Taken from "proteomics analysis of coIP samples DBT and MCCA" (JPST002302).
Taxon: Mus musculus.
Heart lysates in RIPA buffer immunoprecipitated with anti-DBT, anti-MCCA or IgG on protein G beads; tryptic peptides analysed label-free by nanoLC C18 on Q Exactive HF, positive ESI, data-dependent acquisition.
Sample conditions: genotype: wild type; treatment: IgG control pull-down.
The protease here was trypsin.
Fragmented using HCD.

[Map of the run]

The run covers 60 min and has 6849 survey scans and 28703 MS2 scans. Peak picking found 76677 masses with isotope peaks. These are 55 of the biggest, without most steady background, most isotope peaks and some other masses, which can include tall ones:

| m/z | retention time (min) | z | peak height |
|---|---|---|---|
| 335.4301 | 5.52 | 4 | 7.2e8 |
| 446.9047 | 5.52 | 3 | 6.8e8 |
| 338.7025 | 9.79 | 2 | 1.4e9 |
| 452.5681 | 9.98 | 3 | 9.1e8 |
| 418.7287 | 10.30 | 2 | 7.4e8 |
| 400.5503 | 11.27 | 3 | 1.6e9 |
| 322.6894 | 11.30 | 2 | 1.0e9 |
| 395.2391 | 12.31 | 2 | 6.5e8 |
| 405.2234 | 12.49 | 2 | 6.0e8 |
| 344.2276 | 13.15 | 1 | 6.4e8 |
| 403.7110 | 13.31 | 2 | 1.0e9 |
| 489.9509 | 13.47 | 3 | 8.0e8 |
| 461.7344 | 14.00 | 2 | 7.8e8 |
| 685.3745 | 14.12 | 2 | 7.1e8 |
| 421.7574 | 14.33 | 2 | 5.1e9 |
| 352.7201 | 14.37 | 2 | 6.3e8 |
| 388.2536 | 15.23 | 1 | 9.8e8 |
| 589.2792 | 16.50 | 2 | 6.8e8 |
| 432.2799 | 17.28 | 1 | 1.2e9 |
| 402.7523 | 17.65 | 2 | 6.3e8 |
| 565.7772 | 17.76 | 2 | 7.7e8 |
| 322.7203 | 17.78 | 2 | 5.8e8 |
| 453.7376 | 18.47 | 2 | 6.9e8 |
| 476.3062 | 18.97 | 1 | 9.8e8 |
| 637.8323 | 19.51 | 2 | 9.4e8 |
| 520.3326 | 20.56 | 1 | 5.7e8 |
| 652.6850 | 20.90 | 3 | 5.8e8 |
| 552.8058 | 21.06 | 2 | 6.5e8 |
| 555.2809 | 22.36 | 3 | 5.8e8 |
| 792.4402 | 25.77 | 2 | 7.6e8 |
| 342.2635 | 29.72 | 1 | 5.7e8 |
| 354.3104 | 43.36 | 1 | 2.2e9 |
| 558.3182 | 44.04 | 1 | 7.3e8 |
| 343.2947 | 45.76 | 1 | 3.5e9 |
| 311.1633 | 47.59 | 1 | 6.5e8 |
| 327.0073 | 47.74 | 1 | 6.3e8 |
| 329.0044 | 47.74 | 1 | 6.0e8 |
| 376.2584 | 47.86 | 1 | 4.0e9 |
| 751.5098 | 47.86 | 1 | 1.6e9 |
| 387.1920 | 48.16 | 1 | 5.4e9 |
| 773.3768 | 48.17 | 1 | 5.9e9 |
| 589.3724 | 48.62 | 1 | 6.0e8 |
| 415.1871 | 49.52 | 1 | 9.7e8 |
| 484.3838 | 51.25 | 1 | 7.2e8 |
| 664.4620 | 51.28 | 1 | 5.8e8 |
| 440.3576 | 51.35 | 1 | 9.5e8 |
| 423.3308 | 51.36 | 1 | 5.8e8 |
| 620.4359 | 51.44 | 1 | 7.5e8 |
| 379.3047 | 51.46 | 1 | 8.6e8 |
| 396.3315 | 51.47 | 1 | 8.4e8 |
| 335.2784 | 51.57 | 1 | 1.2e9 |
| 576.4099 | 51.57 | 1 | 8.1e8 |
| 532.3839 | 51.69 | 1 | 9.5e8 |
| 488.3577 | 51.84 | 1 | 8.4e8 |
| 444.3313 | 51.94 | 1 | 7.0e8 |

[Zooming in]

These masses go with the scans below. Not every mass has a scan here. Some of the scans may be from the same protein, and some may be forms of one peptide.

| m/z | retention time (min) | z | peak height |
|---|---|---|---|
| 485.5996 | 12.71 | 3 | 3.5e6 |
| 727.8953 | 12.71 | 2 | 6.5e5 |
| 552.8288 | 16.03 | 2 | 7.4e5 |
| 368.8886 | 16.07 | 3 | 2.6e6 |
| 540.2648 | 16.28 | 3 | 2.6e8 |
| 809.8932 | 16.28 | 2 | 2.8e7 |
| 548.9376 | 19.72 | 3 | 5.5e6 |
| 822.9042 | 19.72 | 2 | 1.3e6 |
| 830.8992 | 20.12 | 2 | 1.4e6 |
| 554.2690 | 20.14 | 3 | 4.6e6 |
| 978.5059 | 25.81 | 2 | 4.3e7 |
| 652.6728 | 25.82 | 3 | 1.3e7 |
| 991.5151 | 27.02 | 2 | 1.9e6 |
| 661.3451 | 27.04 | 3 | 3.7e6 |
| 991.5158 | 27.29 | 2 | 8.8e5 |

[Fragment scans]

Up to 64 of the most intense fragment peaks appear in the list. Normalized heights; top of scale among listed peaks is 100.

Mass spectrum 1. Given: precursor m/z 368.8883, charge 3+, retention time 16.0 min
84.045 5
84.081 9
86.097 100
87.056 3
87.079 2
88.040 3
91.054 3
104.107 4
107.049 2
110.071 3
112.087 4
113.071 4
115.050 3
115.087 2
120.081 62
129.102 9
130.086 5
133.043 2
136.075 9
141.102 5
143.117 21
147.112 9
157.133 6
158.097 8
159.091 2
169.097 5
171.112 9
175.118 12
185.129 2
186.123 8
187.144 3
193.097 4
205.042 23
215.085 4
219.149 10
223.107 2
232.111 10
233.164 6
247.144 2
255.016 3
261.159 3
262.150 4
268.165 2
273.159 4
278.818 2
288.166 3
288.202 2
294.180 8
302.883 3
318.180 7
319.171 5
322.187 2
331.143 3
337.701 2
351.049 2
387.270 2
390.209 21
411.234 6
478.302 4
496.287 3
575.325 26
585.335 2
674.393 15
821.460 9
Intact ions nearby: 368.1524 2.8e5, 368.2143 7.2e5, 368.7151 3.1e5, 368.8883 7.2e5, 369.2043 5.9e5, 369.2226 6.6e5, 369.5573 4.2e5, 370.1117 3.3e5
Best match: IGLFVK[+57.0215]AGSR (confidence 90%)
From: Cytochrome b-c1 complex subunit 2, mitochondrial (Uqcrc2, Q9DB77)
Identified fragments:
y1 175.118
y2 262.150
y3 319.171
y4 390.209
y5 575.325
y5++ 288.166
y6 674.393
y6++ 337.701
y7 821.460
y7++ 411.234
y9++ 496.287
b2 171.112
a2 143.117
FV-CO internal 219.149
LF-CO internal 233.164
FV internal 247.144
LF internal 261.159
GLF internal 318.180
imm. L/I 86.097
imm. R-NH3 112.087
imm. F 120.081

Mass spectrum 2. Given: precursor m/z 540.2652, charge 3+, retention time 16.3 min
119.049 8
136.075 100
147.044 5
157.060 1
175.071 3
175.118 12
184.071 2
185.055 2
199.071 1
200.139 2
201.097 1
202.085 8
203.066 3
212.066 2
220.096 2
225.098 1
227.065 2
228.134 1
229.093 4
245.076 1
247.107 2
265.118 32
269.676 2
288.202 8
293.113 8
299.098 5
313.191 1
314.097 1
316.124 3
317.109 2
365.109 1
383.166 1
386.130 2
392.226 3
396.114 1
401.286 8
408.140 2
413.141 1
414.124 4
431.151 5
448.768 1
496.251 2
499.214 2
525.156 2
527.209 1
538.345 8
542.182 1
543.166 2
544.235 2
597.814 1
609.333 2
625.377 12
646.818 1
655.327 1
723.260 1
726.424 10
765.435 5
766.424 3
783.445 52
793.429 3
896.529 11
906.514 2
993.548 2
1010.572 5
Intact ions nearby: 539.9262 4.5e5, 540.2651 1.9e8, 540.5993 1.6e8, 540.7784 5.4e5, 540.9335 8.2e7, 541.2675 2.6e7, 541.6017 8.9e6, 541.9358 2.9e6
Best match: YEDSNNLGTSHLLR (confidence 99%)
From: Cytochrome b-c1 complex subunit 2, mitochondrial (Uqcrc2, Q9DB77)
Identified fragments:
y1 175.118
y2 288.202
y3 401.286
y4 538.345
y4++ 269.676
y5 625.377
y5++ 313.191
y6 726.424
y7 783.445
y7++ 392.226
y8 896.529
y8++ 448.768
y9 1010.572
b2 293.113
b3 408.140
b6 723.260
y7-H2O 765.435
y7-NH3 766.424
y9-NH3 993.548
y11-NH3++ 597.814
y12-NH3++ 655.327
a2 265.118
DS-CO internal 175.071
DS-H2O internal 185.055
NL-CO internal 200.139
NN-CO internal 201.097
DS internal 203.066
SH internal 225.098
ED-H2O internal 227.065
NL internal 228.134
NN internal 229.093
ED internal 245.076
DSN-H2O internal 299.098
SNN internal 316.124
DSN internal 317.109
GTSH internal 383.166
DSNN internal 431.151
imm. Y 136.075

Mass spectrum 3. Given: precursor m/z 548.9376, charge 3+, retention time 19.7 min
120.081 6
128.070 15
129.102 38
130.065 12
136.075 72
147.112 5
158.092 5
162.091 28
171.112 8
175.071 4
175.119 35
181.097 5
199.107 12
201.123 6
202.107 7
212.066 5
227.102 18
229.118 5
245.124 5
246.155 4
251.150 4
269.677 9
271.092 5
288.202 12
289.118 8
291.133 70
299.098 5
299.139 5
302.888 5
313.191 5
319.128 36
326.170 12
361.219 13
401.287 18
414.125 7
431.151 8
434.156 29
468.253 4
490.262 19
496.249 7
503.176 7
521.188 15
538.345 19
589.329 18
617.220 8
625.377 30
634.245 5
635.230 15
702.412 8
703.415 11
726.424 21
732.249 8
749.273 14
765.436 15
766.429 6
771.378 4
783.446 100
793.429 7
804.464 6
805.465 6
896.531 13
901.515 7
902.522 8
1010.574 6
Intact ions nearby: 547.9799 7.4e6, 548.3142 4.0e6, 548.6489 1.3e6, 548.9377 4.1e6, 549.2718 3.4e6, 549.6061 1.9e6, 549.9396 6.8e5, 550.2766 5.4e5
Compared with scan 2, the neutral mass is about 26.02 Da heavier. Recurring here: scan 2's y4, y4++, y5, y5++, y6, y7, y8 and y9. Shifted by that mass: that scan's b2 to 319.128, b3 to 434.156, b6 to 749.273.
Best match: [+26.0157]-YEDSNNLGTSHLLR (confidence 90%)
From: Cytochrome b-c1 complex subunit 2, mitochondrial (Uqcrc2, Q9DB77)
Identified fragments:
y1 175.119
y2 288.202
y3 401.287
y4 538.345
y4++ 269.677
y5 625.377
y5++ 313.191
y6 726.424
y7 783.446
y8 896.531
y9 1010.574
b2 319.128
b3 434.156
b4 521.188
b5 635.230
b6 749.273
y1-NH3 158.092
y7-H2O 765.436
b4-H2O 503.176
b5-H2O 617.220
b6-NH3 732.249
a1 162.091
a2 291.133
LG internal 171.112
HL internal 251.150
DSNN internal 431.151
imm. Y 136.075

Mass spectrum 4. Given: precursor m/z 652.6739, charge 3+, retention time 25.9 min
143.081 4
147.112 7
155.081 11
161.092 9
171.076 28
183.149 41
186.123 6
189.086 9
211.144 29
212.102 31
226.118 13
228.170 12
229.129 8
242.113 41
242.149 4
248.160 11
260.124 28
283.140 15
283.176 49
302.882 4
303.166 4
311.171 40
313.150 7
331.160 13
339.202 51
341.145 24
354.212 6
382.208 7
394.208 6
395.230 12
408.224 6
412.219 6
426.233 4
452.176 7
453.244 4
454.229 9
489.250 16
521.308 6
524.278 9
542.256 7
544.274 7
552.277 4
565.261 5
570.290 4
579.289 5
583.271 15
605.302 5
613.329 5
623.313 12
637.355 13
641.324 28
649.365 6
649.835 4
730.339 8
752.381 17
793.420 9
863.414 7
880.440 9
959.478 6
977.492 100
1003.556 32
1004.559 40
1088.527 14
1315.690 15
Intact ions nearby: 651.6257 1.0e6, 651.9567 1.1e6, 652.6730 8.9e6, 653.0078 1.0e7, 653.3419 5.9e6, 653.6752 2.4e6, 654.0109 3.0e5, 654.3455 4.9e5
Best match: TSAAPGGVPLQPQDLEFTK (confidence 99%)
From: Cytochrome b-c1 complex subunit 2, mitochondrial (Uqcrc2, Q9DB77)
Identified fragments:
y1 147.112
y2 248.160
y3 395.230
y5 637.355
y6 752.381
y7 880.440
y8 977.492
y8++ 489.250
y11 1315.690
b2 189.086
b3 260.124
b4 331.160
b7 542.256
b8 641.324
y7-NH3 863.414
y8-H2O 959.478
y9-NH3 1088.527
y9-H2O++ 544.274
y11-NH3++ 649.835
b2-H2O 171.076
b3-H2O 242.113
b4-H2O 313.150
b8-H2O 623.313
a2 161.092
a4 303.166
a8 613.329
AA internal 143.081
PG internal 155.081
PL-CO internal 183.149
PL internal 211.144
PGG internal 212.102
QP internal 226.118
LQ internal 242.149
APGG internal 283.140
PGGV internal 311.171
PLQ internal 339.202
PQD internal 341.145
PGGVP internal 408.224
PQDL internal 454.229
PGGVPL internal 521.308
PQDLE internal 583.271
PQDLEF internal 730.339

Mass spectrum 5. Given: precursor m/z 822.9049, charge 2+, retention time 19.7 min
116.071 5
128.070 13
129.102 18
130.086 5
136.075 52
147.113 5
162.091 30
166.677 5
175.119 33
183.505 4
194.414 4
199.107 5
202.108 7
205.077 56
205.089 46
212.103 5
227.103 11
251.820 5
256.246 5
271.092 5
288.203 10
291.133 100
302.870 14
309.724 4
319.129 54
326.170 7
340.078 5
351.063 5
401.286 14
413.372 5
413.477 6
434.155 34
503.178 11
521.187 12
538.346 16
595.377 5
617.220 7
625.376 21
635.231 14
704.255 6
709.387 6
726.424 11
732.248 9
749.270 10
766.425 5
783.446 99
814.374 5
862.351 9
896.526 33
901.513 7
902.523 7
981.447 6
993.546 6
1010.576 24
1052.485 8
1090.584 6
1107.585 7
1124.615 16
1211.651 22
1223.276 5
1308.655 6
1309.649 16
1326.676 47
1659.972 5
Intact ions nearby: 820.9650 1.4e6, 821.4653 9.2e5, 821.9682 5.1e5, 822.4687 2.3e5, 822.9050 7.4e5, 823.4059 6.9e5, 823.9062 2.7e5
Same neutral mass as scan 3, in a different charge state and at about the same time. Shared peaks include that scan's y2, y3, y4, y5, y6, y7, y8 and y9.
Best match: [+26.0157]-YEDSNNLGTSHLLR (confidence 80%)
From: Cytochrome b-c1 complex subunit 2, mitochondrial (Uqcrc2, Q9DB77), if the peptide is right
Identified fragments:
y1 175.119
y2 288.203
y3 401.286
y4 538.346
y5 625.376
y6 726.424
y7 783.446
y8 896.526
y9 1010.576
y10 1124.615
y11 1211.651
y12 1326.676
b2 319.129
b3 434.155
b4 521.187
b5 635.231
b6 749.270
b7 862.351
y7-NH3 766.425
y9-NH3 993.546
y10-NH3 1107.585
y12-H2O 1308.655
y12-NH3 1309.649
b4-H2O 503.178
b5-H2O 617.220
b6-NH3 732.248
a1 162.091
a2 291.133
imm. Y 136.075

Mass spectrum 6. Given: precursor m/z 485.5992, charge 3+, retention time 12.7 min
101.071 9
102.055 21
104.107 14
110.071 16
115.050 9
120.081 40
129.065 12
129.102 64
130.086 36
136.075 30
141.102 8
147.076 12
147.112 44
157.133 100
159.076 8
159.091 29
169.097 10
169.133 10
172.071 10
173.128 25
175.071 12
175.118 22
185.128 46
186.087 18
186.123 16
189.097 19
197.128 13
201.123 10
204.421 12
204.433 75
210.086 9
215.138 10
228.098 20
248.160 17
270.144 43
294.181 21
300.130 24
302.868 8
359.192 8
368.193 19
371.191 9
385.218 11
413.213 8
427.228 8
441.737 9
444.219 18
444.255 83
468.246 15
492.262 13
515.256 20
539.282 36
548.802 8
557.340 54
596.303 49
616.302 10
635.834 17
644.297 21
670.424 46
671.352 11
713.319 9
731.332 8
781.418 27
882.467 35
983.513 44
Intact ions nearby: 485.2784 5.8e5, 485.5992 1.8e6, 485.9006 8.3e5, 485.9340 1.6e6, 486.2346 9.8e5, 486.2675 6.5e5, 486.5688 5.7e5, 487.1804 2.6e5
Best match: LASSLTTK[+57.0215]GASSFK (confidence 90%)
From: Cytochrome b-c1 complex subunit 2, mitochondrial (Uqcrc2, Q9DB77)
Identified fragments:
y1 147.112
y2 294.181
y4 468.246
y5 539.282
y5++ 270.144
y6 596.303
y7 781.418
y8 882.467
y8++ 441.737
y9 983.513
y9++ 492.262
y10++ 548.802
y12++ 635.834
y13++ 671.352
b2 185.128
b4 359.192
y1-H2O 129.102
y1-NH3 130.086
a2 157.133
GA-CO internal 101.071
GA internal 129.065
SS-CO internal 147.076
AS internal 159.076
SL-CO internal 173.128
SS internal 175.071
LT-H2O internal 197.128
SL internal 201.123
LT internal 215.138
imm. F 120.081

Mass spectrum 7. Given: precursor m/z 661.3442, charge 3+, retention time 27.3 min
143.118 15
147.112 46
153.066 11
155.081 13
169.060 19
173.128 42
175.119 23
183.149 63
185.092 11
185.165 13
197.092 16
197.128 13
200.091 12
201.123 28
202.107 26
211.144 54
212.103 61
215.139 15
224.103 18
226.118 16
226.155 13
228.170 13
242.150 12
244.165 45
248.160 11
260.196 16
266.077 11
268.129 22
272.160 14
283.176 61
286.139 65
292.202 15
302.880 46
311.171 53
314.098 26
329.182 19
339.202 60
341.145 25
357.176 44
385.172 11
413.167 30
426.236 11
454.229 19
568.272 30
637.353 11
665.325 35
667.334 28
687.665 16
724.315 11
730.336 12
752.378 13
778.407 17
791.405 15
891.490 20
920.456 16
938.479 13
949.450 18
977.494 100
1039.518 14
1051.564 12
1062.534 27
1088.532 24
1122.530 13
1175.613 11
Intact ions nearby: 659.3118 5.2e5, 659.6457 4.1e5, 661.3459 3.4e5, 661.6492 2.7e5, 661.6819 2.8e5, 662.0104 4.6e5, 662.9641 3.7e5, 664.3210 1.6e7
Against scan 4, this peptide measures about 26.01 Da heavier. Recurring here: that scan's y1, y2, y5, y6 and y8. Shifted by that mass: that scan's b3 to 286.139, b4 to 357.176, b7 to 568.272, b8 to 667.334.
Best match: [+26.0157]-TSAAPGGVPLQPQDLEFTK (confidence 90%)
From: Cytochrome b-c1 complex subunit 2, mitochondrial (Uqcrc2, Q9DB77)
Identified fragments:
y1 147.112
y2 248.160
y5 637.353
y6 752.378
y8 977.494
b3 286.139
b4 357.176
b5 454.229
b7 568.272
b8 667.334
y9-NH3 1088.532
b2-H2O 197.092
b3-H2O 268.129
a4 329.182
a5 426.236
PGG internal 212.103
APG internal 226.118
PGGV internal 311.171
PLQ internal 339.202
PQD internal 341.145
PQDLEF internal 730.336

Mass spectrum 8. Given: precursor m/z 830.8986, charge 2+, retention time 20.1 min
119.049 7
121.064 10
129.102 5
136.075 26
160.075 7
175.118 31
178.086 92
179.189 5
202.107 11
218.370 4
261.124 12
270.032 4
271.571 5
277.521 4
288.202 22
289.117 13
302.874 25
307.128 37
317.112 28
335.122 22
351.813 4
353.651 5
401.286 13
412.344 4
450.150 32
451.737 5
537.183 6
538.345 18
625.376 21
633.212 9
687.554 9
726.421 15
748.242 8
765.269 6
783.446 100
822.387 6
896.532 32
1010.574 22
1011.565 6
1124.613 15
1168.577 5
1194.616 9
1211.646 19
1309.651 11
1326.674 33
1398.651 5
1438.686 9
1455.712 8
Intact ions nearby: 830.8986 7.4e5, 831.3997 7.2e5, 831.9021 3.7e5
Against scan 2, this peptide measures about 42.01 Da heavier. Recurring here: that scan's y2, y3, y4, y5, y6, y7, y8 and y9. Shifted by that mass: scan 2's b2 to 335.122, b3 to 450.150, b6 to 765.269.
Best match: [+42.0106]-YEDSNNLGTSHLLR (confidence 85%)
From: Cytochrome b-c1 complex subunit 2, mitochondrial (Uqcrc2, Q9DB77)
Identified fragments:
y1 175.118
y2 288.202
y3 401.286
y4 538.345
y5 625.376
y6 726.421
y7 783.446
y8 896.532
y9 1010.574
y10 1124.613
y11 1211.646
y12 1326.674
y13 1455.712
b2 335.122
b3 450.150
b4 537.183
b6 765.269
y11-NH3 1194.616
y12-NH3 1309.651
y13-NH3 1438.686
b2-H2O 317.112
b5-H2O 633.212
b6-NH3 748.242
a1 178.086
a2 307.128
parent-NH3++ 822.387
imm. Y 136.075

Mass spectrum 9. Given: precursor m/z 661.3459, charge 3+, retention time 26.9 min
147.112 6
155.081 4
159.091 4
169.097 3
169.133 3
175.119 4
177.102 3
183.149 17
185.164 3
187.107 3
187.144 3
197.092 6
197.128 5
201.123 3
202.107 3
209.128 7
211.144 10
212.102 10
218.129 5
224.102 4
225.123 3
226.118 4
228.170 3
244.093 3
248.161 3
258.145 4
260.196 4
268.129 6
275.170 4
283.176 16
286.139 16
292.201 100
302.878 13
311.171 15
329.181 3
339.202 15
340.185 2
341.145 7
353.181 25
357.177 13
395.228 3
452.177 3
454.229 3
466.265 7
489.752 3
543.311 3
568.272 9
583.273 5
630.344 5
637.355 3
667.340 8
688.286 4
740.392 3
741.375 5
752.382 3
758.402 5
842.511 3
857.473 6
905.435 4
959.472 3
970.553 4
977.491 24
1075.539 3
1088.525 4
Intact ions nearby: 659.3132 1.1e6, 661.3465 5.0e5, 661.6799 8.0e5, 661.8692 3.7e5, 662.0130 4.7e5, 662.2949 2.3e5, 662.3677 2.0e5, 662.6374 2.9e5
Same precursor as scan 7 and at about the same time. Recurring here: scan 7's b5, b7, b8, y1, y2, y5, y6 and y8.
Best match: [+26.0157]-TSAAPGGVPLQPQDLEFTK (confidence 90%)
From: Cytochrome b-c1 complex subunit 2, mitochondrial (Uqcrc2, Q9DB77)
Identified fragments:
y1 147.112
y2 248.161
y3 395.228
y5 637.355
y6 752.382
y8 977.491
b3 286.139
b4 357.177
b5 454.229
b7 568.272
b8 667.340
y9-NH3 1088.525
b2-H2O 197.092
b3-H2O 268.129
a2 187.107
a3 258.145
a4 329.181
PGG internal 212.102
APG internal 226.118
PGGV internal 311.171
PLQ internal 339.202
PQD internal 341.145
PQDLE internal 583.273

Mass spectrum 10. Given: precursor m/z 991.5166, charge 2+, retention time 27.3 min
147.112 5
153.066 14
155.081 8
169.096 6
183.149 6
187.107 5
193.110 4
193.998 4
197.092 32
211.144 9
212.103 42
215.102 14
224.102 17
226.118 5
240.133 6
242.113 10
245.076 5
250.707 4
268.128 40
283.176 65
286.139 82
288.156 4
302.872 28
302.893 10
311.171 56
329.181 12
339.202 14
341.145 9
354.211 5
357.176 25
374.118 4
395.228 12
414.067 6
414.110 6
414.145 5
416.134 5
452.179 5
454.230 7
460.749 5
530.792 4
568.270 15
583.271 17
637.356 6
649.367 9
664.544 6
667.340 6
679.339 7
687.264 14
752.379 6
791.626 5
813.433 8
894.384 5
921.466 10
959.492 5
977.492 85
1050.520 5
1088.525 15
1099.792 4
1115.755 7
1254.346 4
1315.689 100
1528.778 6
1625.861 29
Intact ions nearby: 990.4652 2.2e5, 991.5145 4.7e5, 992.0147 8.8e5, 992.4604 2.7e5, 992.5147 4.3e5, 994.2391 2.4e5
The same neutral mass as scan 9, at another charge and at about the same time. Shared peaks include scan 9's b5, b7, b8, y1, y3, y5, y6 and y8.
Best match: [+26.0157]-TSAAPGGVPLQPQDLEFTK (confidence 90%)
From: Cytochrome b-c1 complex subunit 2, mitochondrial (Uqcrc2, Q9DB77)
Identified fragments:
y1 147.112
y3 395.228
y5 637.356
y6 752.379
y8 977.492
y11 1315.689
y14 1528.778
y15 1625.861
y15++ 813.433
b2 215.102
b3 286.139
b4 357.176
b5 454.230
b7 568.270
b8 667.340
y8-H2O 959.492
y9-NH3 1088.525
b2-H2O 197.092
b3-H2O 268.128
a2 187.107
a4 329.181
PG internal 155.081
AP internal 169.096
PL-CO internal 183.149
PL internal 211.144
PGG internal 212.103
QP internal 226.118
AAP internal 240.133
PGGV internal 311.171
PLQ internal 339.202
PQD internal 341.145
PQDLE internal 583.271
PLQPQD internal 679.339

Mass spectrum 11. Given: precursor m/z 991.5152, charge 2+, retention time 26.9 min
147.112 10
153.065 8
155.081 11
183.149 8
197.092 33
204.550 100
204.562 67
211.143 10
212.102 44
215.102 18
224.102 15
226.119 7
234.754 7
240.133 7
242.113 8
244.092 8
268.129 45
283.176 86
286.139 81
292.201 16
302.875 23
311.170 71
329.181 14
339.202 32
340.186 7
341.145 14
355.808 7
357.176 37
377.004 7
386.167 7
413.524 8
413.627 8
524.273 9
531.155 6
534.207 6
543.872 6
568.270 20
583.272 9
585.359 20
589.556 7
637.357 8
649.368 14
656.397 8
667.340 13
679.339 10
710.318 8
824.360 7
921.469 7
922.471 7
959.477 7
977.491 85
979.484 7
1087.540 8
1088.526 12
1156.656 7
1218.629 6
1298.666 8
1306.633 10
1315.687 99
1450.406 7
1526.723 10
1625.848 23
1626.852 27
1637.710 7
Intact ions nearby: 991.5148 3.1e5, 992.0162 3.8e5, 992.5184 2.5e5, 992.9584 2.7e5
Same neutral mass as scan 9, at another charge and at about the same time. Recurring here: that scan's b3, b4, b7, b8, y1, y5 and y8.
Best match: [+26.0157]-TSAAPGGVPLQPQDLEFTK (confidence 90%)
From: Cytochrome b-c1 complex subunit 2, mitochondrial (Uqcrc2, Q9DB77)
Identified fragments:
y1 147.112
y4 524.273
y5 637.357
y8 977.491
y10 1218.629
y11 1315.687
y15 1625.848
b2 215.102
b3 286.139
b4 357.176
b7 568.270
b8 667.340
y8-H2O 959.477
y9-H2O 1087.540
y9-NH3 1088.526
y11-NH3 1298.666
b2-H2O 197.092
b3-H2O 268.129
a4 329.181
PGG internal 212.102
APG internal 226.119
AAP internal 240.133
PGGV internal 311.170
PLQ internal 339.202
PQD internal 341.145
PQDLE internal 583.272
PLQPQD internal 679.339
y15 M+1 1626.852

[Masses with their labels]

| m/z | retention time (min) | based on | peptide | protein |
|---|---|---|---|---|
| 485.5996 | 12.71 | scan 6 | LASSLTTK[+57.0215]GASSFK | Uqcrc2 |
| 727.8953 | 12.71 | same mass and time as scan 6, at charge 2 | LASSLTTK[+57.0215]GASSFK | Uqcrc2 |
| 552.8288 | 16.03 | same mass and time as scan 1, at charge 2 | IGLFVK[+57.0215]AGSR | Uqcrc2 |
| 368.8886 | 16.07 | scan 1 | IGLFVK[+57.0215]AGSR | Uqcrc2 |
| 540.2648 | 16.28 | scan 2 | YEDSNNLGTSHLLR | Uqcrc2 |
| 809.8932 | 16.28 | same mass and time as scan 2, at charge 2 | YEDSNNLGTSHLLR | Uqcrc2 |
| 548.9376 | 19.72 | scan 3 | [+26.0157]-YEDSNNLGTSHLLR | Uqcrc2 |
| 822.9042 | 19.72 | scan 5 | [+26.0157]-YEDSNNLGTSHLLR (uncertain) | Uqcrc2, if the peptide is right |
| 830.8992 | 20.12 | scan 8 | [+42.0106]-YEDSNNLGTSHLLR | Uqcrc2 |
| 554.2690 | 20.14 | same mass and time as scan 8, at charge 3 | [+42.0106]-YEDSNNLGTSHLLR | Uqcrc2 |
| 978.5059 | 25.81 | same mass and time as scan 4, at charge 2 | TSAAPGGVPLQPQDLEFTK | Uqcrc2 |
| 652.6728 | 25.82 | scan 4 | TSAAPGGVPLQPQDLEFTK | Uqcrc2 |
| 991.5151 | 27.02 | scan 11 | [+26.0157]-TSAAPGGVPLQPQDLEFTK | Uqcrc2 |
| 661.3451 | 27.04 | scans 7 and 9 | [+26.0157]-TSAAPGGVPLQPQDLEFTK | Uqcrc2 |
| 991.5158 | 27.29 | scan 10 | [+26.0157]-TSAAPGGVPLQPQDLEFTK | Uqcrc2 |

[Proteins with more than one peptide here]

- Scans 1, 2, 3, 4, 6, 7, 8, 9, 10 and 11: 4 peptides of Cytochrome b-c1 complex subunit 2, mitochondrial (Uqcrc2, Q9DB77). These scans cover residues 24-42 and 61-98 of its 453 residues. Scan 5 may belong here too.